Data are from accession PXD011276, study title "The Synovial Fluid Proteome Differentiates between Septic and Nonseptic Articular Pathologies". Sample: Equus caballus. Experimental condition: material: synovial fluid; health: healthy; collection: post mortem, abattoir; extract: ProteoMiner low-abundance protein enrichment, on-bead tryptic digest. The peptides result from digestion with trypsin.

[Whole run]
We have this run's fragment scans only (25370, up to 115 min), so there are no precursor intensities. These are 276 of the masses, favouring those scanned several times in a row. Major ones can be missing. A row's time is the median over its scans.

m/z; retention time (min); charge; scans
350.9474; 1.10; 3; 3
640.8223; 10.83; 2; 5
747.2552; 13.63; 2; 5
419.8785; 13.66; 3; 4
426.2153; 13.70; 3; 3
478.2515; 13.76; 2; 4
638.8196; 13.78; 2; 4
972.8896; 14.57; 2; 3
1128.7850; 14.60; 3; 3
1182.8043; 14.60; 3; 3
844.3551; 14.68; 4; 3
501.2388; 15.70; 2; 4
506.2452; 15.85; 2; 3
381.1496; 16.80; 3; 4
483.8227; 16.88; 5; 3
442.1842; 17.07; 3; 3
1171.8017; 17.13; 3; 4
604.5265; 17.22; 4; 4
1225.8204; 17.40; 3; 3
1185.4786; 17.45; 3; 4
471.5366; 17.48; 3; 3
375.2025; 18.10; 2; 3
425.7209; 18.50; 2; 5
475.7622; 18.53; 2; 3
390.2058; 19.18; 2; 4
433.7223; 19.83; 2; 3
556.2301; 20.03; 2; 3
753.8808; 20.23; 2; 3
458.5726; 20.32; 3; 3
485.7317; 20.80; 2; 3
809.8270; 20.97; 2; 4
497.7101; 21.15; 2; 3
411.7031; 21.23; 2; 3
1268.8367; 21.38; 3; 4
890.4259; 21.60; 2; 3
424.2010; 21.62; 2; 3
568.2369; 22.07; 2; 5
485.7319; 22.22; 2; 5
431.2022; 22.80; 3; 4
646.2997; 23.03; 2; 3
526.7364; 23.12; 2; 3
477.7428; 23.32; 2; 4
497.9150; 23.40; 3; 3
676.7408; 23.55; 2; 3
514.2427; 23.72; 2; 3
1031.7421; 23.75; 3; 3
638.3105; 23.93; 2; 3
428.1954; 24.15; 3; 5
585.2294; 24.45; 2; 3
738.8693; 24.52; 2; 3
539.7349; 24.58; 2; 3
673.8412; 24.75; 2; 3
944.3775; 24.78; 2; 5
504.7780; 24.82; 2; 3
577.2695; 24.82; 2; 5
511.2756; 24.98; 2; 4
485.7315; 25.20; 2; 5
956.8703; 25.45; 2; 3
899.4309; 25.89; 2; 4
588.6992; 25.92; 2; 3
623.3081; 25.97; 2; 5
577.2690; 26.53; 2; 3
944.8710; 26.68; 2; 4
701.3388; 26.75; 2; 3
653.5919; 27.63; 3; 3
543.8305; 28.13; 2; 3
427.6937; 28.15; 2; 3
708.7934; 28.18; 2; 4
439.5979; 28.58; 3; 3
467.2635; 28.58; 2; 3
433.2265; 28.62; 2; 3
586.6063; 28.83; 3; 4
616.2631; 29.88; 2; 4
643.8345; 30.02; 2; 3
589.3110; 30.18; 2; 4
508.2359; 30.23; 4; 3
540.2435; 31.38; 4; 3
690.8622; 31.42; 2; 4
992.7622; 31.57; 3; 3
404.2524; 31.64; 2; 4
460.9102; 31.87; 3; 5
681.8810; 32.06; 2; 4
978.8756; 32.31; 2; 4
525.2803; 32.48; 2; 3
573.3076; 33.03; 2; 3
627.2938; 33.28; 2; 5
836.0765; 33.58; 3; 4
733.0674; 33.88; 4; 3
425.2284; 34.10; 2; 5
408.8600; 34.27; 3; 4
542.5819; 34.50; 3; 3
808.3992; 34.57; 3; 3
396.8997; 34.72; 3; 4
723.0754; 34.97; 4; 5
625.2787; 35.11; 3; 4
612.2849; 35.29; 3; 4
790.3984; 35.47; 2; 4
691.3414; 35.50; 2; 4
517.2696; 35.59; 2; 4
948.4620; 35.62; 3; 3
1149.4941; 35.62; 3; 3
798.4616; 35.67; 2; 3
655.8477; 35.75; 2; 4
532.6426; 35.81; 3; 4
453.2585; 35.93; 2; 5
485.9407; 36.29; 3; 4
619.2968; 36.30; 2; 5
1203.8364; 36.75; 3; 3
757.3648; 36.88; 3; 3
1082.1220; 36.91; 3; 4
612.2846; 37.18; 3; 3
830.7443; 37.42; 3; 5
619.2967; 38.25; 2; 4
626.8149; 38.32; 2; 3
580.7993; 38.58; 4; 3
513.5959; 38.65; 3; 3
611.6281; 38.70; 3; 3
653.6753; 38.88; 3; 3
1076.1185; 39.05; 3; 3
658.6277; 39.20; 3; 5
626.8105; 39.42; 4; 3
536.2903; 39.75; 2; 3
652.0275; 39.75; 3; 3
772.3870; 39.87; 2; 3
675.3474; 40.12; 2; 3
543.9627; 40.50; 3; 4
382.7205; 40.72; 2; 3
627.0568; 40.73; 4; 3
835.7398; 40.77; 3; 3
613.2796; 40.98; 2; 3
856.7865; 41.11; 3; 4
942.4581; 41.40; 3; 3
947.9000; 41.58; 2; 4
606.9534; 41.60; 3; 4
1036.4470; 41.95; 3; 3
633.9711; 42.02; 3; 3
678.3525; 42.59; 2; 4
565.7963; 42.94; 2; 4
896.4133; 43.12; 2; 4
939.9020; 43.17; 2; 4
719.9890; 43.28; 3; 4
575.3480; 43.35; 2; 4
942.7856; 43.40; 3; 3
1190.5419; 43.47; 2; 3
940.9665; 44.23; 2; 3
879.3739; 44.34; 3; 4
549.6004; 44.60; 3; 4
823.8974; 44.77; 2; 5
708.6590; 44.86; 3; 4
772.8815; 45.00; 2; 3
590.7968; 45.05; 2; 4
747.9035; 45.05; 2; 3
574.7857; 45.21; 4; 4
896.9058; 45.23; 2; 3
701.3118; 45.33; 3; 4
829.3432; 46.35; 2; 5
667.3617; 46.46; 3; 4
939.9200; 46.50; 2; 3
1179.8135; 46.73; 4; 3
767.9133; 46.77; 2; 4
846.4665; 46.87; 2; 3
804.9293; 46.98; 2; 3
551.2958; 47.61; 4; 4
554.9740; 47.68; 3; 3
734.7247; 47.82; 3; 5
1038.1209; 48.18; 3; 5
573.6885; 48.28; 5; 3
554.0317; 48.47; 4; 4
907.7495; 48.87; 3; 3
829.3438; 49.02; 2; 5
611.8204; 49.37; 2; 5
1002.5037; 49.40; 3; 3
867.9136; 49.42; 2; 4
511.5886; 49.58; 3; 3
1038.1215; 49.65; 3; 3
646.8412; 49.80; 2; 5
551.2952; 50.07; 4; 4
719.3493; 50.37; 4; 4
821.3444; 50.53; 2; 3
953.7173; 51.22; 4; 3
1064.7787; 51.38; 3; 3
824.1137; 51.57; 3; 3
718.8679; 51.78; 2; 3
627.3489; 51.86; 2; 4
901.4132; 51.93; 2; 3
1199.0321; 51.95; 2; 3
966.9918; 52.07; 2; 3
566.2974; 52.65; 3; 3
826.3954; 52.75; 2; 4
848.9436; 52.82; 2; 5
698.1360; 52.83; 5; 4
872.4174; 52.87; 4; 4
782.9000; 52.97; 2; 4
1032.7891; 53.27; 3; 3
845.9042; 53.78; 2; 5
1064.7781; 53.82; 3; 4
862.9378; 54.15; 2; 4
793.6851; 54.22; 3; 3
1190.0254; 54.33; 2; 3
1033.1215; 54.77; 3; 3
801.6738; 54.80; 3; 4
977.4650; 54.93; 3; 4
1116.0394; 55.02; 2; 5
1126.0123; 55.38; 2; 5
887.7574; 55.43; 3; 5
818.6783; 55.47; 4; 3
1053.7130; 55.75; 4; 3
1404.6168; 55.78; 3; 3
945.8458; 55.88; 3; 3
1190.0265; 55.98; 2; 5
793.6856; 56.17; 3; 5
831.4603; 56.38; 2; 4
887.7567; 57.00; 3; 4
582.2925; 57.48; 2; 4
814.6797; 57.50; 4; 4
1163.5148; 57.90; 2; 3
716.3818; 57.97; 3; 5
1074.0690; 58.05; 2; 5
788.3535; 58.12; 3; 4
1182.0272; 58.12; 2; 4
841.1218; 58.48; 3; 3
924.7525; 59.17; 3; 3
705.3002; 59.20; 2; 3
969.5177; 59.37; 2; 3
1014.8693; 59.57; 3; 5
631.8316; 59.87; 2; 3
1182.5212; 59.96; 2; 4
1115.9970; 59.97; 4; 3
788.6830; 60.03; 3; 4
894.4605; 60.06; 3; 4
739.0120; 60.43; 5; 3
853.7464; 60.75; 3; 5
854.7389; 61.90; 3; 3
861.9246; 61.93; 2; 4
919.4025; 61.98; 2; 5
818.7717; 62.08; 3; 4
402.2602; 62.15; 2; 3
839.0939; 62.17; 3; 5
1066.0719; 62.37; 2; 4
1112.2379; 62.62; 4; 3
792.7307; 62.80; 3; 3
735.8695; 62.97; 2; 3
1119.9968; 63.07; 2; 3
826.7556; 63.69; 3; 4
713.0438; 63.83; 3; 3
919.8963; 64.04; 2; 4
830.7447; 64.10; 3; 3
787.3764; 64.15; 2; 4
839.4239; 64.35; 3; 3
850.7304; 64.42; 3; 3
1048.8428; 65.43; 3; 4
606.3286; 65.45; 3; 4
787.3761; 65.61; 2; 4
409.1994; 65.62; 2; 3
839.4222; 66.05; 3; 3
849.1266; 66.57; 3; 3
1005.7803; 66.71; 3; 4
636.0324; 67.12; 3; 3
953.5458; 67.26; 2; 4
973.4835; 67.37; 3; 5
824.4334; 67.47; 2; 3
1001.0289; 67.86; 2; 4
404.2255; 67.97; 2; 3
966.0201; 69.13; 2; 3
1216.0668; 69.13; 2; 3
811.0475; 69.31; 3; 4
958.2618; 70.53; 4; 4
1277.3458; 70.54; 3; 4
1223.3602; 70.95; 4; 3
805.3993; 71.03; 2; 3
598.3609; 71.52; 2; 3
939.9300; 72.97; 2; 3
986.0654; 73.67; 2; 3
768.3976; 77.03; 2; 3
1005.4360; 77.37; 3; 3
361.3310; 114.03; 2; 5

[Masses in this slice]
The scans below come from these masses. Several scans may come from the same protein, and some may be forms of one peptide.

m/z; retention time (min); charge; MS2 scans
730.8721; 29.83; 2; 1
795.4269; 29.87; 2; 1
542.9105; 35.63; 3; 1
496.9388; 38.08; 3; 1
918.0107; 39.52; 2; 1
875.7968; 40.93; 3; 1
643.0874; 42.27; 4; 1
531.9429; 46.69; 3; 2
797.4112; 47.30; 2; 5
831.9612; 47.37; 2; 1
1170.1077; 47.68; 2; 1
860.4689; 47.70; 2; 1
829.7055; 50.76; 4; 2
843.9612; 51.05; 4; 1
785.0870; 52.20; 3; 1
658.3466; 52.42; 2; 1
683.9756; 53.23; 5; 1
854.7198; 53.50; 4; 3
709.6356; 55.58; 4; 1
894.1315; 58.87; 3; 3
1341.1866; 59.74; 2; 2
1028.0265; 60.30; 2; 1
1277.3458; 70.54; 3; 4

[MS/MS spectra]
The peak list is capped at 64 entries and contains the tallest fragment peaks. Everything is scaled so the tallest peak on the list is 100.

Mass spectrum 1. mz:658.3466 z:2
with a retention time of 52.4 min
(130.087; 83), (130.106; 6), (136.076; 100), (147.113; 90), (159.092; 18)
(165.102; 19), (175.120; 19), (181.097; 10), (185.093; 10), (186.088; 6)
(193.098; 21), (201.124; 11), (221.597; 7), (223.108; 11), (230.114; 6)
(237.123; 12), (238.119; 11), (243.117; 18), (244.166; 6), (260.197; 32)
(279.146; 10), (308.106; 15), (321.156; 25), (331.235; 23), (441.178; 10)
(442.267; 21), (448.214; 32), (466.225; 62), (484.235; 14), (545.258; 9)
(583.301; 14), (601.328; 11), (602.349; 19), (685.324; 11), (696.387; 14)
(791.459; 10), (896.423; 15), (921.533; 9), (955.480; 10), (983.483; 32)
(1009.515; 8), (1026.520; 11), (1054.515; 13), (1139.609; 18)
Fragment matches:
- 147.113: y1
- 260.197: y2
- 331.235: y3
- 484.235: y4
- 583.301: y5
- 696.387: y6
- 230.114: b3
- 130.087: y1-NH3
- 466.225: y4-H2O
- 791.459: y7-H2O
- 136.076: Imm-Y
Best candidate: GATYNIIVEALK plus an aluminium ion in place of three protons (+23.958 Da), site not determined
Match confidence: 90%
Source protein: Fibronectin (FN1, Q28377)

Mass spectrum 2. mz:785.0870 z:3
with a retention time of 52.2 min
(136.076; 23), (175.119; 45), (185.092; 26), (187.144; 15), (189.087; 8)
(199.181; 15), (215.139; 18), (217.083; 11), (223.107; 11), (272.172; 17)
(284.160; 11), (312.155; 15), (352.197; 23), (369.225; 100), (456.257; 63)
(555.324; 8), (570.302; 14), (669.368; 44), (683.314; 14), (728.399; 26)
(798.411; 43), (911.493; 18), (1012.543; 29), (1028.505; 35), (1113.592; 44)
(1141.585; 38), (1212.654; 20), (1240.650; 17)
Fragment matches:
- 175.119: y1
- 272.172: y2
- 369.225: y3
- 456.257: y4
- 555.324: y5
- 669.368: y6
- 798.411: y7
- 911.493: y8
- 1012.543: y9
- 1113.592: y10
- 1212.654: y11
- 217.083: b2
- 1028.505: b10
- 1141.585: b11
- 1240.650: b12
- 352.197: y3-NH3
- 312.155: b3-H2O
- 189.087: a2
- 185.092: int(SP)
- 187.144: int(TL-CO)
- 215.139: int(TL)
- 284.160: int(VSP)
Best candidate: DTLTSRPAQ[Deamidated]GIVTTLENVSPPR
Match confidence: 80%
Lower-ranked matches: DTLTSR[Deamidated]PAQGIVTTLENVSPPR, 10%
Too few site-determining ions to place the modification firmly.
Source protein: Fibronectin (FN1, Q28377)

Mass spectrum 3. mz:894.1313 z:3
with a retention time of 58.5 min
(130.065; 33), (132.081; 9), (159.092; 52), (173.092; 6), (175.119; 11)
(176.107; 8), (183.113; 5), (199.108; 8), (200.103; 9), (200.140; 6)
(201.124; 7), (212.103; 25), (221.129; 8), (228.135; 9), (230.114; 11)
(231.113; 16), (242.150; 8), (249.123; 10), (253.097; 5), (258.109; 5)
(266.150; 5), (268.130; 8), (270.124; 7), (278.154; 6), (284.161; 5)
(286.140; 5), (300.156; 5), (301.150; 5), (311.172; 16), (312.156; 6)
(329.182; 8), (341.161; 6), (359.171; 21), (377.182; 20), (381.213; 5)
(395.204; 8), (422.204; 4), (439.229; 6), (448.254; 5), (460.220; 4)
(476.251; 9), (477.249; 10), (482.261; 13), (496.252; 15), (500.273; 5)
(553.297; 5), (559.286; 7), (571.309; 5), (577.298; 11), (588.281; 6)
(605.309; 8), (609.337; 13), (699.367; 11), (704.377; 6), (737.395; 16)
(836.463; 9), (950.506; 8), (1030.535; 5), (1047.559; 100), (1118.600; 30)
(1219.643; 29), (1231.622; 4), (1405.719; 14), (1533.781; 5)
Fragment matches:
- 175.119: y1
- 395.204: y3
- 496.252: y4
- 609.337: y5
- 737.395: y6
- 836.463: y7
- 950.506: y8
- 1047.559: y9
- 1118.600: y10
- 1219.643: y11
- 1405.719: y12
- 1533.781: y13
- 249.123: b2
- 377.182: b3
- 476.251: b4
- 577.298: b5
- 1030.535: y9-NH3
- 231.113: b2-H2O
- 359.171: b3-H2O
- 559.286: b5-H2O
- 221.129: a2
- 448.254: a4
- 173.092: int(TA)
- 183.113: int(VT-H2O)
- 199.108: int(TP)
- 200.103: int(AQ)
- 200.140: int(QV-CO)
- 201.124: int(VT)
- 212.103: int(PN)
- 228.135: int(QV)
- 230.114: int(TQ)
- 242.150: int(QL)
- 268.130: int(PTS-H2O)
- 286.140: int(PTS)
- 300.156: int(TPT)
- 301.150: int(TAQ)
- 311.172: int(PNV)
- 329.182: int(TQV)
- 439.229: int(PNVQ)
- 500.273: int(PTSLT)
- 571.309: int(PTSLTA)
- 159.092: Imm-W
Best candidate: FTQVTPTSLTAQWTAPNVQLTGYR
Match confidence: 99%
Source protein: Fibronectin (FN1, Q28377)

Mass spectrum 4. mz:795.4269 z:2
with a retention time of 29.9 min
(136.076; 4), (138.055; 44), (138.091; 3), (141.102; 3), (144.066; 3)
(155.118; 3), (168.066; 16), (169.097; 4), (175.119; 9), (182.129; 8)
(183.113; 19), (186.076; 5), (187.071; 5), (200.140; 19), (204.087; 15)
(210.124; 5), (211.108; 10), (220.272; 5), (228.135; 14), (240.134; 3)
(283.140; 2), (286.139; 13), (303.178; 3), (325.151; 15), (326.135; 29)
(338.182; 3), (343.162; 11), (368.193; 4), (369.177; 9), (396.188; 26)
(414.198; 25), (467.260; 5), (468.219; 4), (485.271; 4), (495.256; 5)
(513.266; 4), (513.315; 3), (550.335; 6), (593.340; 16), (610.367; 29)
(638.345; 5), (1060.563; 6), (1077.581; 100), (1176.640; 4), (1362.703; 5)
Fragment matches:
- 175.119: y1
- 303.178: y2
- 513.315: y4
- 610.367: y5
- 1077.581: y10
- 1176.640: y11
- 1362.703: y13
- 228.135: b2
- 343.162: b3
- 414.198: b4
- 513.266: b5
- 593.340: y5-NH3
- 1060.563: y10-NH3
- 210.124: b2-H2O
- 211.108: b2-NH3
- 325.151: b3-H2O
- 326.135: b3-NH3
- 396.188: b4-H2O
- 495.256: b5-H2O
- 200.140: a2
- 485.271: a5
- 141.102: int(PA-CO)
- 169.097: int(PA)
- 187.071: int(DA)
- 283.140: int(PAN)
- 286.139: int(VDA)
- 468.219: int(PANGQ)
Best candidate: QVDAVPANGQPPIQR
Match confidence: 99%
Source protein: Fibronectin (FN1, Q28377)

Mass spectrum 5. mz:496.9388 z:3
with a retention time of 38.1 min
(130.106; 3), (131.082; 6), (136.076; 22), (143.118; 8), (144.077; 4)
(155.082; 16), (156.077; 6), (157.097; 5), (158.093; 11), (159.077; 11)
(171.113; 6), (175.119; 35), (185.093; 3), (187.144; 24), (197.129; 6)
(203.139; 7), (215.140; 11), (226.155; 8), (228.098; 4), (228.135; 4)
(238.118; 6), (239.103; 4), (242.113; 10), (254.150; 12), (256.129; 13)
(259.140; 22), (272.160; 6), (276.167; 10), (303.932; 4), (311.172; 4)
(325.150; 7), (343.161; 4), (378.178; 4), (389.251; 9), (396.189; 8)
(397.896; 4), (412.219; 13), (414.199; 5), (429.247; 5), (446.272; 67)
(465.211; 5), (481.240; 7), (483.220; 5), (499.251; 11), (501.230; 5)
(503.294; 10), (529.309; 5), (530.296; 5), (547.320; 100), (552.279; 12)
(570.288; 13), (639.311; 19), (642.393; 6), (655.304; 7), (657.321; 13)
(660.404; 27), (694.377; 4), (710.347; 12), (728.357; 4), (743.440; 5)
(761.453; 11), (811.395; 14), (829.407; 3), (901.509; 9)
Fragment matches:
- 175.119: y1
- 276.167: y2
- 389.251: y3
- 446.272: y4
- 547.320: y5
- 660.404: y6
- 761.453: y7
- 157.097: b1
- 254.150: b2
- 311.172: b3
- 412.219: b4
- 499.251: b5
- 570.288: b6
- 657.321: b7
- 728.357: b8
- 829.407: b9
- 158.093: y1-NH3
- 259.140: y2-NH3
- 429.247: y4-NH3
- 529.309: y5-H2O
- 530.296: y5-NH3
- 642.393: y6-H2O
- 743.440: y7-H2O
- 901.509: y9-H2O
- 481.240: b5-H2O
- 552.279: b6-H2O
- 639.311: b7-H2O
- 710.347: b8-H2O
- 811.395: b9-H2O
- 226.155: a2
- 131.082: int(GT-CO)
- 143.118: int(GL-CO)
- 155.082: int(PG)
- 159.077: int(GT)
- 171.113: int(GL)
- 187.144: int(TL-CO)
- 197.129: int(TL-H2O)
- 215.140: int(TL)
- 238.118: int(PGT-H2O)
- 256.129: int(PGT)
- 272.160: int(LTG)
- 343.161: int(PGTS)
- 414.199: int(PGTSA)
- 501.230: int(PGTSAS)
Best candidate: [Carbamidomethyl]-VPGTSASATLTGLTR
Match confidence: 90%
Source protein: Fibronectin (FN1, Q28377)

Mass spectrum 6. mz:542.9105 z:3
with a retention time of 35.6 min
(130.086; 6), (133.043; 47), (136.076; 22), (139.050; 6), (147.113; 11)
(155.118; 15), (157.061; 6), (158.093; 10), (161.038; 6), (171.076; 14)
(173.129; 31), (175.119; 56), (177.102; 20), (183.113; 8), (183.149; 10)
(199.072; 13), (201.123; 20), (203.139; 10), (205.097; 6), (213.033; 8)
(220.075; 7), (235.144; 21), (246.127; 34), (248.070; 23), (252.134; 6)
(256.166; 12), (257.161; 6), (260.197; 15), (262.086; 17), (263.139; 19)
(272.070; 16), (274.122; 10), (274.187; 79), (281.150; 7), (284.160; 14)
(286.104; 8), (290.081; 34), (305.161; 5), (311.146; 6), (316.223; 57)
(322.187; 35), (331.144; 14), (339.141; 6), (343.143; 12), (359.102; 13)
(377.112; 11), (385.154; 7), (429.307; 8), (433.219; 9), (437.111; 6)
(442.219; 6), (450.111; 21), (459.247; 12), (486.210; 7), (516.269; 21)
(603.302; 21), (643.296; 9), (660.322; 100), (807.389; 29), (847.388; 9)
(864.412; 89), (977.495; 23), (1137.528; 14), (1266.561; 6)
Fragment matches:
- 175.119: y1
- 322.187: y2
- 459.247: y3
- 516.269: y4
- 603.302: y5
- 660.322: y6
- 807.389: y7
- 864.412: y8
- 977.495: y9
- 1137.528: y10
- 1266.561: y11
- 201.123: b2
- 158.093: y1-NH3
- 305.161: y2-NH3
- 442.219: y3-NH3
- 643.296: y6-NH3
- 847.388: y8-NH3
- 183.113: b2-H2O
- 343.143: b3-H2O
- 173.129: a2
- 177.102: int(GF-CO)
- 205.097: int(GF)
- 220.075: int(SC[Carbamidomethyl]-CO)
- 246.127: int(C[Carbamidomethyl]L-CO)
- 248.070: int(SC[Carbamidomethyl])
- 262.086: int(C[Carbamidomethyl]Q[Deamidated]-CO)
- 274.122: int(C[Carbamidomethyl]L)
- 290.081: int(C[Carbamidomethyl]Q[Deamidated])
- 331.144: int(C[Carbamidomethyl]LG)
- 339.141: int(GSGH)
- 359.102: int(SC[Carbamidomethyl]Q[Deamidated]-H2O)
- 377.112: int(SC[Carbamidomethyl]Q[Deamidated])
- 450.111: int(C[Carbamidomethyl]Q[Deamidated]C[Carbamidomethyl])
- 133.043: Imm-C(cam)
Best candidate: LSC[Carbamidomethyl]Q[Deamidated]C[Carbamidomethyl]LGFGSGHFR
Match confidence: 98%
Source protein: Fibronectin (FN1, Q28377)

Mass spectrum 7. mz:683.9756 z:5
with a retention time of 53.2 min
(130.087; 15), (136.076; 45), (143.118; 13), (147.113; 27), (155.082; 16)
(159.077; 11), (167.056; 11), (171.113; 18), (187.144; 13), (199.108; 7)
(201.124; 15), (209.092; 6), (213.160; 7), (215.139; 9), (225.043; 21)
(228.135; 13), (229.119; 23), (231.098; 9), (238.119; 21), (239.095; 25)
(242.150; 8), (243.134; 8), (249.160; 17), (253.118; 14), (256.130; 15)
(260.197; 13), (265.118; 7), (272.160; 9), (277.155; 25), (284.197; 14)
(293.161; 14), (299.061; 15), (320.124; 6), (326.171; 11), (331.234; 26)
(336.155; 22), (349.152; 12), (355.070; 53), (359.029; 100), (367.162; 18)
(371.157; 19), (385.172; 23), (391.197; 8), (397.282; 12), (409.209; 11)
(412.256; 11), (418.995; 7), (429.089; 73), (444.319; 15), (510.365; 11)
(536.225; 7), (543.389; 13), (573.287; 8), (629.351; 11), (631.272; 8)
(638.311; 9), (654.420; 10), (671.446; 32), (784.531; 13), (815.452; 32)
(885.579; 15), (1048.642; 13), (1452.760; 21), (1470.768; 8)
Fragment matches:
- 147.113: y1
- 260.197: y2
- 331.234: y3
- 444.319: y4
- 543.389: y5
- 671.446: y6
- 784.531: y7
- 885.579: y8
- 1048.642: y9
- 229.119: b2
- 815.452: b7
- 1470.768: b14
- 130.087: y1-NH3
- 654.420: y6-NH3
- 1452.760: b14-H2O
- 201.124: a2
- 238.119: int(PGT-H2O)
- 256.130: int(PGT)
- 272.160: int(ITG)
- 284.197: int(VIA)
- 385.172: int(EPGT)
- 397.282: int(VIAI)
- 412.256: int(QVIA)
- 136.076: Imm-Y
Best candidate: EVVPRPHPGVTEATITGLEPGTEYTIQVIAIK
Match confidence: 90%
Source protein: Fibronectin (FN1, Q28377)

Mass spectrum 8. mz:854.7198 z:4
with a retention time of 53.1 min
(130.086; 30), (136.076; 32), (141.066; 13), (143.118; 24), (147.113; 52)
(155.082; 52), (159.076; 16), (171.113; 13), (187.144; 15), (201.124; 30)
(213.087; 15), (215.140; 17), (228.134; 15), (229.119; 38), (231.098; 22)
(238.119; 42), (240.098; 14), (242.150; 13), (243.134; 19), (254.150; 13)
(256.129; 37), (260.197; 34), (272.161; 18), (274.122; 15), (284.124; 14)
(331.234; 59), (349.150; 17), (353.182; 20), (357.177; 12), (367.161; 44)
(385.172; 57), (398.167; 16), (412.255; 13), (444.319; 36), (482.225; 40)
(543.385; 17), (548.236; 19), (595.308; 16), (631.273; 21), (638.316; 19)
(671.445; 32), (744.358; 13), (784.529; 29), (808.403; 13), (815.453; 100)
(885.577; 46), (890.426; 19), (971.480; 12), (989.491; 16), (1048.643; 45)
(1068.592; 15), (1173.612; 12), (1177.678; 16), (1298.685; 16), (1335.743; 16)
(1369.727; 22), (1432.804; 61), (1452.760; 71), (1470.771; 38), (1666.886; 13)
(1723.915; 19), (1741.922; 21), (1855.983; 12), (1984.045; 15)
Same neutral mass as scan 7, at another charge and at about the same time. The peaks in common include scan 7's y2, y3, y4, y5, y6, y7, y8 and y9.
Fragment matches:
- 147.113: y1
- 260.197: y2
- 331.234: y3
- 444.319: y4
- 543.385: y5
- 671.445: y6
- 784.529: y7
- 885.577: y8
- 1048.643: y9
- 1177.678: y10
- 1335.743: y12
- 1432.804: y13
- 229.119: b2
- 815.453: b7
- 1068.592: b10
- 1298.685: b12
- 1369.727: b13
- 1470.771: b14
- 1741.922: b17
- 1984.045: b19
- 130.086: y1-NH3
- 1452.760: b14-H2O
- 1666.886: b16-H2O
- 1723.915: b17-H2O
- 201.124: a2
- 141.066: int(TG-H2O)
- 143.118: int(GL-CO)
- 155.082: int(PG)
- 159.076: int(TG)
- 171.113: int(GL)
- 187.144: int(TI-CO)
- 213.087: int(TE-H2O)
- 215.140: int(TI)
- 228.134: int(QV)
- 231.098: int(TE)
- 238.119: int(PGT-H2O)
- 242.150: int(IQ)
- 243.134: int(LE)
- 254.150: int(PGV)
- 256.129: int(PGT)
- 272.161: int(ITG)
- 284.124: int(EPG)
- 385.172: int(EPGT)
- 412.255: int(QVIA)
- 548.236: int(PGTEY)
- 136.076: Imm-Y
Best candidate: EVVPRPHPGVTEATITGLEPGTEYTIQVIAIK
Match confidence: 99%
Source protein: Fibronectin (FN1, Q28377)

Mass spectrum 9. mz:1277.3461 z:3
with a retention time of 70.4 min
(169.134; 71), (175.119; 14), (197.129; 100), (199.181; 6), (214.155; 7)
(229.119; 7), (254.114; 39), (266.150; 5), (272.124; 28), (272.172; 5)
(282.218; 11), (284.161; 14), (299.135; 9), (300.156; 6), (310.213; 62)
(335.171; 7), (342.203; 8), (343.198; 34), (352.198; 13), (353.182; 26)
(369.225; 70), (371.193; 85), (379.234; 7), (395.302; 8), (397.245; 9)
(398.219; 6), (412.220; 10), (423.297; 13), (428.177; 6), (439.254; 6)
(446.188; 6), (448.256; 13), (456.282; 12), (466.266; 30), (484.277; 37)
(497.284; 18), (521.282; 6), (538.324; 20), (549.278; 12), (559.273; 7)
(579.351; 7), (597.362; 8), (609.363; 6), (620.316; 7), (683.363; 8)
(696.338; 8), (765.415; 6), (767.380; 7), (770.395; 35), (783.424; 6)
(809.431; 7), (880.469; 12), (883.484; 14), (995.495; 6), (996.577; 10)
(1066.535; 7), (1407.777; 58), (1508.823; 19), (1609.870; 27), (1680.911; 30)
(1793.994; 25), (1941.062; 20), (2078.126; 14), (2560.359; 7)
Fragment matches:
- 175.119: y1
- 272.172: y2
- 369.225: y3
- 497.284: y4
- 683.363: y5
- 770.395: y6
- 883.484: y7
- 1407.777: y12
- 1508.823: y13
- 1609.870: y14
- 1680.911: y15
- 1793.994: y16
- 1941.062: y17
- 2078.126: y18
- 2560.359: y23
- 272.124: b3
- 371.193: b4
- 484.277: b5
- 597.362: b6
- 783.424: b8
- 352.198: y3-NH3
- 254.114: b3-H2O
- 353.182: b4-H2O
- 466.266: b5-H2O
- 579.351: b6-H2O
- 765.415: b8-H2O
- 343.198: a4
- 456.282: a5
- 169.134: int(PV-CO)
- 197.129: int(PV)
- 229.119: int(ID)
- 266.150: int(SPV-H2O)
- 284.161: int(SPV)
- 299.135: int(PSN)
- 300.156: int(IDA)
- 310.213: int(PVI)
- 342.203: int(IID)
- 397.245: int(SPVI)
- 398.219: int(LHF)
- 412.220: int(PSNL)
- 423.297: int(PVII)
- 538.324: int(PVIID)
- 549.278: int(PSNLH)
- 609.363: int(PVIIDA)
Best candidate: SSPVIIDASTAIDAPSNLHFLATTPNSLLISWQPPR
Match confidence: 99%
Source protein: Fibronectin (FN1, Q28377)

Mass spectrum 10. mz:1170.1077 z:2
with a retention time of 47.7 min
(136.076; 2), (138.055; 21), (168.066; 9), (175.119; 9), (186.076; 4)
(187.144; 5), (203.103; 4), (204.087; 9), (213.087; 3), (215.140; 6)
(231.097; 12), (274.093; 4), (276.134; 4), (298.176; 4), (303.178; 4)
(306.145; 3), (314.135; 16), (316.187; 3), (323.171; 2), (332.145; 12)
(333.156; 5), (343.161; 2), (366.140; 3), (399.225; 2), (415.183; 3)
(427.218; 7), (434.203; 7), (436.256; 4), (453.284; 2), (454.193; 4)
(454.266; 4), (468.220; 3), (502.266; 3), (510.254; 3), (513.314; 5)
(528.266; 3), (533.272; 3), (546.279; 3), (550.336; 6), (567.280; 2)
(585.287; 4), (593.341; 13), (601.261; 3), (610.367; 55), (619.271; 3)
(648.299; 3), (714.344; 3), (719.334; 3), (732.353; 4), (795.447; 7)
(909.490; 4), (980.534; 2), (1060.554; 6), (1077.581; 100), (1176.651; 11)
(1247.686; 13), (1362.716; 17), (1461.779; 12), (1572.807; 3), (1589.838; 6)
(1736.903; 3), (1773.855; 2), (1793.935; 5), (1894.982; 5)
Compared with scan 4, this peptide measures about 749.36 Da heavier. Recurring here: scan 4's y1, y2, y4, y5, y10, y11 and y13.
Fragment matches:
- 175.119: y1
- 303.178: y2
- 513.314: y4
- 610.367: y5
- 795.447: y7
- 909.490: y8
- 980.534: y9
- 1077.581: y10
- 1176.651: y11
- 1247.686: y12
- 1362.716: y13
- 1461.779: y14
- 1589.838: y15
- 1736.903: y16
- 1793.935: y17
- 1894.982: y18
- 231.097: b2
- 332.145: b3
- 546.279: b5
- 593.341: y5-NH3
- 1060.554: y10-NH3
- 1572.807: y15-NH3
- 213.087: b2-H2O
- 314.135: b3-H2O
- 427.218: b4-H2O
- 528.266: b5-H2O
- 585.287: b6-H2O
- 732.353: b7-H2O
- 203.103: a2
- 187.144: int(TI-CO)
- 215.140: int(TI)
- 276.134: int(FQ)
- 298.176: int(TIT-H2O)
- 306.145: int(TGF)
- 316.187: int(TIT)
- 323.171: int(QPP)
- 333.156: int(GFQ)
- 343.161: int(QVD)
- 434.203: int(TGFQ)
- 436.256: int(QPPI)
- 468.220: int(PANGQ)
Best candidate: TETITGFQVDAVPANGQPPIQR
Match confidence: 99%
Source protein: Fibronectin (FN1, Q28377)

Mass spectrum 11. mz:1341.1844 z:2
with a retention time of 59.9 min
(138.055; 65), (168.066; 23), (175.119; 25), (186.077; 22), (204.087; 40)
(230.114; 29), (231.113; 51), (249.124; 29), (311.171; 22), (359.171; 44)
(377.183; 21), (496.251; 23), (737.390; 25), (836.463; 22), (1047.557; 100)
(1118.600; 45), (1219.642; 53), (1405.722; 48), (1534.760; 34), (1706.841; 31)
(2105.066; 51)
Relative to scan 3, the neutral mass is about 0.98 Da heavier. Recurring here: scan 3's y1, y4, y6, y7, y9, y10, y11 and y12. Moved by the same mass: that scan's y13 to 1534.760.
Fragment matches:
- 175.119: y1
- 496.251: y4
- 737.390: y6
- 836.463: y7
- 1047.557: y9
- 1118.600: y10
- 1219.642: y11
- 1405.722: y12
- 1534.760: y13
- 1706.841: y15
- 2105.066: y19
- 249.124: b2
- 377.183: b3
- 231.113: b2-H2O
- 359.171: b3-H2O
- 230.114: int(TQ)
- 311.171: int(PNV)
Best candidate: FTQVTPTSLTAQ[Deamidated]WTAPNVQLTGYR
Match confidence: 99%
Source protein: Fibronectin (FN1, Q28377)

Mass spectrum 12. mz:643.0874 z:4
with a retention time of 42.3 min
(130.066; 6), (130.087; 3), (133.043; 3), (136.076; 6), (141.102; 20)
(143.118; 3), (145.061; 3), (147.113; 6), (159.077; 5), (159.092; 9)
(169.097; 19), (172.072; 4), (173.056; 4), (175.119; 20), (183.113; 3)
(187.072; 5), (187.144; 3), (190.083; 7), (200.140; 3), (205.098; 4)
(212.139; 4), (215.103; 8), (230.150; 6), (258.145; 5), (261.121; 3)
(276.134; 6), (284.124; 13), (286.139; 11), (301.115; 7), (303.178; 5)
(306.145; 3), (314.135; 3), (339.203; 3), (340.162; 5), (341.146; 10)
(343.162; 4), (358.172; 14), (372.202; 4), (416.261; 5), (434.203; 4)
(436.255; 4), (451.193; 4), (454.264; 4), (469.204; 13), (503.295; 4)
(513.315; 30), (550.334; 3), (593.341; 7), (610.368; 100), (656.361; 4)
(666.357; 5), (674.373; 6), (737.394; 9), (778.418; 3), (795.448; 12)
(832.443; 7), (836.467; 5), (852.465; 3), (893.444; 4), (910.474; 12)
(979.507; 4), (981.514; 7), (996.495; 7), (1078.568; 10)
Against scan 10, the neutral mass is about 230.12 Da heavier. The peaks in common include scan 10's y1, y2, y4, y5 and y7.
Fragment matches:
- 175.119: y1
- 303.178: y2
- 416.261: y3
- 513.315: y4
- 610.368: y5
- 795.448: y7
- 910.474: y8
- 981.514: y9
- 1078.568: y10
- 230.150: b2
- 674.373: b6
- 832.443: b8
- 979.507: b9
- 593.341: y5-NH3
- 778.418: y7-NH3
- 893.444: y8-NH3
- 212.139: b2-H2O
- 656.361: b6-H2O
- 141.102: int(PA-CO)
- 145.061: int(N[Deamidated]G-CO)
- 159.077: int(TG)
- 169.097: int(PA)
- 173.056: int(N[Deamidated]G)
- 187.072: int(DA)
- 205.098: int(GF)
- 215.103: int(VD)
- 276.134: int(FQ)
- 284.124: int(PAN[Deamidated])
- 286.139: int(VDA)
- 301.115: int(N[Deamidated]GQ)
- 306.145: int(TGF)
- 339.203: int(PIQ)
- 341.146: int(PAN[Deamidated]G)
- 343.162: int(QVD)
- 434.203: int(TGFQ)
- 436.255: int(QPPI)
- 469.204: int(PAN[Deamidated]GQ)
Best candidate: TKTETITGFQVDAVPAN[Deamidated]GQPPIQR
Match confidence: 99%
Source protein: Fibronectin (FN1, Q28377)

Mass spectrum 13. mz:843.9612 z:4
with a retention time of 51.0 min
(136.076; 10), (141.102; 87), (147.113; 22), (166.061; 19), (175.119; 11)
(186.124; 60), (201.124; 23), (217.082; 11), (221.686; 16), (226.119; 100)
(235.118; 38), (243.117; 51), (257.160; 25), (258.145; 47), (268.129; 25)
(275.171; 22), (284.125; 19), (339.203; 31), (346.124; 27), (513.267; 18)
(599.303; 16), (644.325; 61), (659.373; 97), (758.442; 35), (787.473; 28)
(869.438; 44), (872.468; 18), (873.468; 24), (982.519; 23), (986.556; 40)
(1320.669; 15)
Fragment matches:
- 147.113: y1
- 275.171: y2
- 659.373: y6
- 758.442: y7
- 873.468: y8
- 986.556: y9
- 186.124: b1
- 644.325: b5
- 869.438: b7
- 982.519: b8
- 872.468: b23+++
- 257.160: y2-H2O
- 258.145: y2-NH3
- 201.124: int(VT)
- 217.082: int(TD)
- 226.119: int(PQ)
- 235.118: int(PH)
- 284.125: int(GPE)
- 339.203: int(LPQ)
- 346.124: int(TDE)
- 513.267: int(PSTVQ)
Best candidate: [Carbamidomethyl]-KTDELPQLVTLPHPNLHGPEILDVPSTVQK
Match confidence: 35%
Source protein: Fibronectin (FN1, Q28377), if the peptide is right

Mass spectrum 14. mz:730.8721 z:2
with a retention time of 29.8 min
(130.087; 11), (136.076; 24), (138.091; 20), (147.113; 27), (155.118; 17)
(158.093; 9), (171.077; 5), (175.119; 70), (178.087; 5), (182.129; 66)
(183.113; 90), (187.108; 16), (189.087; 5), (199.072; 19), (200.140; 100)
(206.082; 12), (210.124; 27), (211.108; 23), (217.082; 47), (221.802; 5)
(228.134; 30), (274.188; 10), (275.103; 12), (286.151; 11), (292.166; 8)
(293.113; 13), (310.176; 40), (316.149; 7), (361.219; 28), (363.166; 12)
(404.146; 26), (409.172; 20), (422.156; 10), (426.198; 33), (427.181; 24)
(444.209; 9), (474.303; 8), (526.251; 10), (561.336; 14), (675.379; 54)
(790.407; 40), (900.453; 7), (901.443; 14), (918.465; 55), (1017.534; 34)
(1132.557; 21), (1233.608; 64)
Fragment matches:
- 175.119: y1
- 274.188: y2
- 361.219: y3
- 474.303: y4
- 561.336: y5
- 675.379: y6
- 790.407: y7
- 918.465: y8
- 1017.534: y9
- 1132.557: y10
- 1233.608: y11
- 228.134: b2
- 444.209: b4
- 158.093: y1-NH3
- 900.453: y8-H2O
- 901.443: y8-NH3
- 210.124: b2-H2O
- 211.108: b2-NH3
- 426.198: b4-H2O
- 427.181: b4-NH3
- 526.251: b5-NH3
- 200.140: a2
- 187.108: int(SV)
- 189.087: int(TD-CO)
- 199.072: int(TD-H2O)
- 217.082: int(TD)
- 316.149: int(VTD)
Best candidate: QVTDVQDNSISVR
Match confidence: 99%
Source protein: Fibronectin (FN1, Q28377)

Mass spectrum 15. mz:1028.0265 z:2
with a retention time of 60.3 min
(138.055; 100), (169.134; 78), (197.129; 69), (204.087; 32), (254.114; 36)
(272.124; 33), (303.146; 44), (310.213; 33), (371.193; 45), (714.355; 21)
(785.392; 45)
Relative to scan 9, this peptide measures about 1774.98 Da lighter. The peaks in common include that scan's b3 and b4. Moved by the same mass: scan 9's y18 to 303.146 (y2 here), y23 to 785.392 (y7 here).
Fragment matches:
- 303.146: y2
- 714.355: y6
- 785.392: y7
- 272.124: b3
- 371.193: b4
- 254.114: b3-H2O
- 169.134: int(PV-CO)
- 197.129: int(PV)
- 310.213: int(PVI)
Best candidate: SSPVIIDASTAIDAPSNLHF
Match confidence: 90%
Source protein: Fibronectin (FN1, Q28377)

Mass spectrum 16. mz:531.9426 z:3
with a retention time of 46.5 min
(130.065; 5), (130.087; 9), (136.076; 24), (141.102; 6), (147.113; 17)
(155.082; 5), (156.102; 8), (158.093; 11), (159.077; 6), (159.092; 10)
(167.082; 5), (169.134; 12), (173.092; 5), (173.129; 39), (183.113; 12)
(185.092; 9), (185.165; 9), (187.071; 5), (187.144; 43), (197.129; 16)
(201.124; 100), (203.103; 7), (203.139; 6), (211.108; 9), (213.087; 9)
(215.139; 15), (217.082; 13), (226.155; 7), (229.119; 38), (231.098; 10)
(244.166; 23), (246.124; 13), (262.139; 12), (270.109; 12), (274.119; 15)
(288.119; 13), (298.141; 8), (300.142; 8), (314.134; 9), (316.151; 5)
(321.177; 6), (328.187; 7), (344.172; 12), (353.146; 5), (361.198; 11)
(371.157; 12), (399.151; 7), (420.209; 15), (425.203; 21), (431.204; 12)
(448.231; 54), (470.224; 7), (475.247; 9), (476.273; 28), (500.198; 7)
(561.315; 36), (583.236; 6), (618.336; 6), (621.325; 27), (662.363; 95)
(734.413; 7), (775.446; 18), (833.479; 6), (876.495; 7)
Fragment matches:
- 361.198: y2
- 448.231: y3
- 561.315: y4
- 662.363: y5
- 775.446: y6
- 876.495: y7
- 201.124: b2
- 316.151: b3
- 158.093: y1-NH3
- 344.172: y2-NH3
- 431.204: y3-NH3
- 183.113: b2-H2O
- 298.141: b3-H2O
- 470.224: b5-H2O
- 173.129: a2
- 155.082: int(AT-H2O)
- 159.077: int(DA-CO)
- 173.092: int(AT)
- 185.092: int(TT-H2O)
- 187.071: int(DA)
- 187.144: int(TI-CO)
- 197.129: int(TI-H2O)
- 203.103: int(TT)
- 213.087: int(TE-H2O)
- 215.139: int(TI)
- 217.082: int(TD)
- 231.098: int(TE)
- 246.124: int(SW-CO)
- 270.109: int(TDA-H2O)
- 274.119: int(SW)
- 288.119: int(TDA)
- 159.092: Imm-W
Best candidate: VTDATETTITISWR
Match confidence: 99%
Source protein: Fibronectin (FN1, Q28377)

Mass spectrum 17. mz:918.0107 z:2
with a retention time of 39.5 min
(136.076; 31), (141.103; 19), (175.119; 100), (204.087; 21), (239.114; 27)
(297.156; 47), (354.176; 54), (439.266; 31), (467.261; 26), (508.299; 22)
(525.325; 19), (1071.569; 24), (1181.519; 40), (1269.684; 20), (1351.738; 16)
Fragment matches:
- 175.119: y1
- 525.325: y4
- 1269.684: y11
- 297.156: b3
- 354.176: b4
- 467.261: b5
- 508.299: y4-NH3
- 1351.738: y12-NH3
- 141.103: a2
- 439.266: a5
Best candidate: PAQGIVTTLENVSPPRR
Match confidence: 90%
Source protein: Fibronectin (FN1, Q28377)

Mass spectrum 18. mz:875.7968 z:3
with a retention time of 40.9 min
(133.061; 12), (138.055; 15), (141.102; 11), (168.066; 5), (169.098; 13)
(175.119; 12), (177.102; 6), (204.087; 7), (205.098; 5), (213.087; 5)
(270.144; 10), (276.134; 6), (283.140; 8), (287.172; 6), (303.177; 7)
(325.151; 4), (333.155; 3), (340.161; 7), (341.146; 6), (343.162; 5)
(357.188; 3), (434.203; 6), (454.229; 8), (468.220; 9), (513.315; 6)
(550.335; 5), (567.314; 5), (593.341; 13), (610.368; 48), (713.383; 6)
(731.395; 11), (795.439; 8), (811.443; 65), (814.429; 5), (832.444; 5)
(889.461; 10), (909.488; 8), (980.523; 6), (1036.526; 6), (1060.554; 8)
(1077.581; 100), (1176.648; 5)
Compared with scan 12, this peptide measures about 56.05 Da heavier. Shared peaks include that scan's y1, y2, y4 and y5.
Fragment matches:
- 175.119: y1
- 303.177: y2
- 513.315: y4
- 610.368: y5
- 909.488: y8
- 980.523: y9
- 1077.581: y10
- 1176.648: y11
- 287.172: b2
- 731.395: b6
- 832.444: b7
- 889.461: b8
- 1036.526: b9
- 593.341: y5-NH3
- 1060.554: y10-NH3
- 270.144: b2-NH3
- 713.383: b6-H2O
- 814.429: b7-H2O
- 141.102: int(PA-CO)
- 169.098: int(PA)
- 177.102: int(GF-CO)
- 205.098: int(GF)
- 276.134: int(FQ)
- 283.140: int(PAN)
- 333.155: int(GFQ)
- 340.161: int(PANG)
- 343.162: int(QVD)
- 434.203: int(TGFQ)
- 468.220: int(PANGQ)
Best candidate: [Carbamidomethyl]-TKTETITGFQVDAVPANGQPPIQR
Match confidence: 70%
Source protein: Fibronectin (FN1, Q28377), if the peptide is right

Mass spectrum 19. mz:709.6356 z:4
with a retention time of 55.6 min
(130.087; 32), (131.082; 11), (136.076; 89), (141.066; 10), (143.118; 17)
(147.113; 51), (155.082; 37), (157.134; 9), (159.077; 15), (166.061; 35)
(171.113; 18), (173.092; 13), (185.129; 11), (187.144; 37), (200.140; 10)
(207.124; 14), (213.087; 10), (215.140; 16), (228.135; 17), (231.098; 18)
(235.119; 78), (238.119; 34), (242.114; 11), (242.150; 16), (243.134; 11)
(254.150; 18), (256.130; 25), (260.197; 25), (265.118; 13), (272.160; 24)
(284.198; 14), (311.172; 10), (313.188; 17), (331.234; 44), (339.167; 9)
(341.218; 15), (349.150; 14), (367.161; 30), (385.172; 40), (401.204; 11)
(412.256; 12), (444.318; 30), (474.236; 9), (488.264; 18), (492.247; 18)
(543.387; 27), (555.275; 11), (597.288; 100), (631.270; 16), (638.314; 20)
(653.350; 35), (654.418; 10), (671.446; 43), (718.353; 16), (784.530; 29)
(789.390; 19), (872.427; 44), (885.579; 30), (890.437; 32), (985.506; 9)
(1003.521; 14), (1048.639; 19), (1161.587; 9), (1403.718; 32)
Against scan 7, the neutral mass is about 580.33 Da lighter. Recurring here: scan 7's y2, y3, y4, y5, y6, y7, y8 and y9. Shifted by that mass: that scan's b7 to 235.119 (b2 here), b14 to 890.437 (b9 here).
Fragment matches:
- 147.113: y1
- 260.197: y2
- 331.234: y3
- 444.318: y4
- 543.387: y5
- 671.446: y6
- 784.530: y7
- 885.579: y8
- 1048.639: y9
- 235.119: b2
- 488.264: b5
- 718.353: b7
- 789.390: b8
- 890.437: b9
- 1003.521: b10
- 1161.587: b12
- 1403.718: b14
- 130.087: y1-NH3
- 654.418: y6-NH3
- 872.427: b9-H2O
- 985.506: b10-H2O
- 207.124: a2
- 131.082: int(TG-CO)
- 141.066: int(TG-H2O)
- 143.118: int(GL-CO)
- 155.082: int(PG)
- 157.134: int(IA-CO)
- 159.077: int(TG)
- 171.113: int(GL)
- 173.092: int(AT)
- 185.129: int(IA)
- 187.144: int(TI-CO)
- 200.140: int(QV-CO)
- 213.087: int(TE-H2O)
- 215.140: int(TI)
- 228.135: int(QV)
- 231.098: int(TE)
- 238.119: int(PGT-H2O)
- 242.150: int(IQ)
- 243.134: int(LE)
- 254.150: int(PGV)
- 256.130: int(PGT)
- 265.118: int(YT)
- 272.160: int(ITG)
- 284.198: int(VIA)
- 341.218: int(IQV)
- 385.172: int(EPGT)
- 401.204: int(VTEA)
- 412.256: int(QVIA)
- 555.275: int(PGVTEA)
- 136.076: Imm-Y
Best candidate: PHPGVTEATITGLEPGTEYTIQVIAIK
Match confidence: 99%
Source protein: Fibronectin (FN1, Q28377)

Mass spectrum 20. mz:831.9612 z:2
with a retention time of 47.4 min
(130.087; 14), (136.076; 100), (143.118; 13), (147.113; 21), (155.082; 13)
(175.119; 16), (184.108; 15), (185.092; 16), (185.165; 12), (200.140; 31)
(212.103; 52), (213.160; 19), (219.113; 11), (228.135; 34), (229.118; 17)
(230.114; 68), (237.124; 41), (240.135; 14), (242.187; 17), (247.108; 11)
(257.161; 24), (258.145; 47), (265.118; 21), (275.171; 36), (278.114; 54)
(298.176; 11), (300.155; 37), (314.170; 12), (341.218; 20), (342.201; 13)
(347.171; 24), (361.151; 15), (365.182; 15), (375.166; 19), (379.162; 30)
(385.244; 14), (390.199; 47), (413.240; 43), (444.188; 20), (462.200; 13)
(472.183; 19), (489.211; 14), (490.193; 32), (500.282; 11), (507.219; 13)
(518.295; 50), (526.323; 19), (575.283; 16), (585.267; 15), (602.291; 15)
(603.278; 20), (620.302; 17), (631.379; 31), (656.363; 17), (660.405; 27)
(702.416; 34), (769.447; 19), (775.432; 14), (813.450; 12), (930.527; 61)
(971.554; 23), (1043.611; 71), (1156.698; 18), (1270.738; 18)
Relative to scan 1, this peptide measures about 347.23 Da heavier. Shared peaks include that scan's b3 and y1. Shifted by that mass: scan 1's y5 to 930.527 (y8 here), y6 to 1043.611 (y9 here).
Fragment matches:
- 147.113: y1
- 275.171: y2
- 390.199: y3
- 518.295: y4
- 631.379: y5
- 702.416: y6
- 930.527: y8
- 1043.611: y9
- 1156.698: y10
- 1270.738: y11
- 230.114: b3
- 507.219: b5
- 620.302: b6
- 130.087: y1-NH3
- 257.161: y2-H2O
- 258.145: y2-NH3
- 500.282: y4-H2O
- 813.450: y7-H2O
- 212.103: b3-H2O
- 375.166: b4-H2O
- 489.211: b5-H2O
- 490.193: b5-NH3
- 602.291: b6-H2O
- 603.278: b6-NH3
- 185.165: int(IV-CO)
- 200.140: int(NI-CO)
- 213.160: int(IV)
- 228.135: int(NI)
- 229.118: int(VE)
- 237.124: int(TY-CO)
- 242.187: int(LK)
- 247.108: int(TY-H2O)
- 265.118: int(TY)
- 278.114: int(YN)
- 300.155: int(VEA)
- 314.170: int(EAL)
- 341.218: int(NII)
- 342.201: int(IVE)
- 361.151: int(TYN-H2O)
- 379.162: int(TYN)
- 413.240: int(IVEA)
- 136.076: Imm-Y
Best candidate: GATYNIIVEALKDQK
Match confidence: 99%
Source protein: Fibronectin (FN1, Q28377)

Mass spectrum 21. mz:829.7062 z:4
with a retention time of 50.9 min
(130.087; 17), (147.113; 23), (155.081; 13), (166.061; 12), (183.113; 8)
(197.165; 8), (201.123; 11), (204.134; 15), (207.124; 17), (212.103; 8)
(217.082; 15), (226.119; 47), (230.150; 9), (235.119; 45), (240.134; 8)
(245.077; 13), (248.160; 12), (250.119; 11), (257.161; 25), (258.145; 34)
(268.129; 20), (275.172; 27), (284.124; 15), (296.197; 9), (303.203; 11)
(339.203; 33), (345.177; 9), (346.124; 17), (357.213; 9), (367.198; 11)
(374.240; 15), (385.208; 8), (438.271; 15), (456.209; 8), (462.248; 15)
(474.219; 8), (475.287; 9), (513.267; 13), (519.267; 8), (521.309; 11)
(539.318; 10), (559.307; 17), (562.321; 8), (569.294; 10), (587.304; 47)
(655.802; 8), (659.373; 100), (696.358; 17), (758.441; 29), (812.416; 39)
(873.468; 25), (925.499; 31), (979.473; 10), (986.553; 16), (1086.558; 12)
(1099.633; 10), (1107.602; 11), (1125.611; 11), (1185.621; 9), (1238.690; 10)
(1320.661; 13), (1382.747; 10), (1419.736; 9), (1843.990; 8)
Fragment matches:
- 147.113: y1
- 275.172: y2
- 374.240: y3
- 475.287: y4
- 562.321: y5
- 659.373: y6
- 758.441: y7
- 873.468: y8
- 986.553: y9
- 1099.633: y10
- 1382.747: y13
- 1843.990: y17
- 230.150: b2
- 345.177: b3
- 474.219: b4
- 587.304: b5
- 812.416: b7
- 925.499: b8
- 1125.611: b10
- 1238.690: b11
- 130.087: y1-NH3
- 257.161: y2-H2O
- 258.145: y2-NH3
- 357.213: y3-NH3
- 456.209: b4-H2O
- 569.294: b5-H2O
- 1107.602: b10-H2O
- 559.307: a5
- 155.081: int(GP)
- 183.113: int(VT-H2O)
- 201.123: int(VT)
- 207.124: int(PH-CO)
- 212.103: int(PN)
- 217.082: int(TD)
- 226.119: int(PQ)
- 235.119: int(PH)
- 245.077: int(DE)
- 284.124: int(GPE)
- 339.203: int(LPQ)
- 346.124: int(TDE)
- 385.208: int(VPST)
- 438.271: int(PQLV)
- 462.248: int(HPNL)
- 513.267: int(PSTVQ)
- 519.267: int(PNLHG)
- 539.318: int(PQLVT)
- 696.358: int(PHPNLH)
Best candidate: KTDELPQLVTLPHPNLHGPEILDVPSTVQK
Match confidence: 99%
Source protein: Fibronectin (FN1, Q28377)

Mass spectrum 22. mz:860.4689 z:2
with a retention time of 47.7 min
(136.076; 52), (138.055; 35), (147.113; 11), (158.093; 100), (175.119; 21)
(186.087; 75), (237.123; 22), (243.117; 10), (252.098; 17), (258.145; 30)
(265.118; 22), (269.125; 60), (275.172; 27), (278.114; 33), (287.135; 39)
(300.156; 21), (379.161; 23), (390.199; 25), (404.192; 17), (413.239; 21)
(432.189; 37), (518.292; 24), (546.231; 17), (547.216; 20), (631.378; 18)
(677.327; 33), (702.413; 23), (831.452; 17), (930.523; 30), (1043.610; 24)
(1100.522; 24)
Compared with scan 20, the neutral mass is about 57.02 Da heavier. Shared peaks include that scan's y1, y2, y3, y4, y5, y6, y8 and y9. Shifted by that mass: scan 20's b3 to 287.135, b6 to 677.327.
Fragment matches:
- 147.113: y1
- 275.172: y2
- 390.199: y3
- 518.292: y4
- 631.378: y5
- 702.413: y6
- 831.452: y7
- 930.523: y8
- 1043.610: y9
- 186.087: b2
- 287.135: b3
- 677.327: b6
- 258.145: y2-NH3
- 269.125: b3-H2O
- 432.189: b4-H2O
- 546.231: b5-H2O
- 547.216: b5-NH3
- 158.093: a2
- 237.123: int(TY-CO)
- 265.118: int(TY)
- 278.114: int(YN)
- 300.156: int(VEA)
- 379.161: int(TYN)
- 413.239: int(IVEA)
- 136.076: Imm-Y
Best candidate: [Carbamidomethyl]-GATYNIIVEALKDQK
Match confidence: 70%
Source protein: Fibronectin (FN1, Q28377), if the peptide is right

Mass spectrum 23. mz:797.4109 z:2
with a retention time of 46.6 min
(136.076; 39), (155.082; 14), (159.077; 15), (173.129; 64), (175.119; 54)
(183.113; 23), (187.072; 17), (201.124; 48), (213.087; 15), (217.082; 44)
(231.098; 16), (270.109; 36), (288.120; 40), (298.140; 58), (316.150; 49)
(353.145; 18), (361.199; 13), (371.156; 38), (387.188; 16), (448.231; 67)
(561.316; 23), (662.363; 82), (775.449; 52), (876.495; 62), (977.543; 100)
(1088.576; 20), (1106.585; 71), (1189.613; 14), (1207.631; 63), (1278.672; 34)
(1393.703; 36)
The same neutral mass as scan 16, in a different charge state and at about the same time. Recurring here: that scan's b2, b3, y2, y3, y4, y5, y6 and y7.
Fragment matches:
- 175.119: y1
- 361.199: y2
- 448.231: y3
- 561.316: y4
- 662.363: y5
- 775.449: y6
- 876.495: y7
- 977.543: y8
- 1106.585: y9
- 1207.631: y10
- 1278.672: y11
- 1393.703: y12
- 201.124: b2
- 316.150: b3
- 387.188: b4
- 1088.576: y9-H2O
- 1189.613: y10-H2O
- 183.113: b2-H2O
- 298.140: b3-H2O
- 173.129: a2
- 159.077: int(DA-CO)
- 187.072: int(DA)
- 213.087: int(TE-H2O)
- 217.082: int(TD)
- 231.098: int(TE)
- 270.109: int(TDA-H2O)
- 288.120: int(TDA)
Best candidate: VTDATETTITISWR
Match confidence: 99%
Source protein: Fibronectin (FN1, Q28377)

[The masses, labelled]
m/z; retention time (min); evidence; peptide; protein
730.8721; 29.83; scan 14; QVTDVQDNSISVR; FN1
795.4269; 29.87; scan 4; QVDAVPANGQPPIQR; FN1
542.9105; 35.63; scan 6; LSC[Carbamidomethyl]Q[Deamidated]C[Carbamidomethyl]LGFGSGHFR; FN1
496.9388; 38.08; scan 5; [Carbamidomethyl]-VPGTSASATLTGLTR; FN1
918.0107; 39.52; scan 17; PAQGIVTTLENVSPPRR; FN1
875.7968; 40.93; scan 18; [Carbamidomethyl]-TKTETITGFQVDAVPANGQPPIQR (uncertain); FN1, if the peptide is right
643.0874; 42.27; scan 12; TKTETITGFQVDAVPAN[Deamidated]GQPPIQR; FN1
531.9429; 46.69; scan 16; VTDATETTITISWR; FN1
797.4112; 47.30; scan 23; VTDATETTITISWR; FN1
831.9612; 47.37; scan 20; GATYNIIVEALKDQK; FN1
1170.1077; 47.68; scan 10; TETITGFQVDAVPANGQPPIQR; FN1
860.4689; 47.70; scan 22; [Carbamidomethyl]-GATYNIIVEALKDQK (uncertain); FN1, if the peptide is right
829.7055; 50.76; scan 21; KTDELPQLVTLPHPNLHGPEILDVPSTVQK; FN1
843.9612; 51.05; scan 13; [Carbamidomethyl]-KTDELPQLVTLPHPNLHGPEILDVPSTVQK (only a guess); FN1, if the peptide is right
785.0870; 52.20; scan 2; DTLTSRPAQ[Deamidated]GIVTTLENVSPPR (site uncertain); FN1
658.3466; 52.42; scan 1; GATYNIIVEALK with an aluminium ion in place of three protons (+23.958 Da) (unlocalised); FN1
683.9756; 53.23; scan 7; EVVPRPHPGVTEATITGLEPGTEYTIQVIAIK; FN1
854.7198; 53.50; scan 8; EVVPRPHPGVTEATITGLEPGTEYTIQVIAIK; FN1
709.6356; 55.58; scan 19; PHPGVTEATITGLEPGTEYTIQVIAIK; FN1
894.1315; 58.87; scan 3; FTQVTPTSLTAQWTAPNVQLTGYR; FN1
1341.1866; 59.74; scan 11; FTQVTPTSLTAQ[Deamidated]WTAPNVQLTGYR; FN1
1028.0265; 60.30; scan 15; SSPVIIDASTAIDAPSNLHF; FN1
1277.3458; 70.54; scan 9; SSPVIIDASTAIDAPSNLHFLATTPNSLLISWQPPR; FN1

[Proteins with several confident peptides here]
- Scans 1, 2, 3, 4, 5, 6, 7, 8, 9, 10, 11, 12, 14, 15, 16, 17, 19, 20, 21 and 23: 17 peptides of Fibronectin (FN1, Q28377). These scans cover residues 1640-1652, 1821-1844, 1888-1910, 1913-1950, 1983-2018, 2037-2068, 2081-2110, 2241-2270 and 2322-2335 of its 2477 residues. Scans 13, 18 and 22 may belong here too.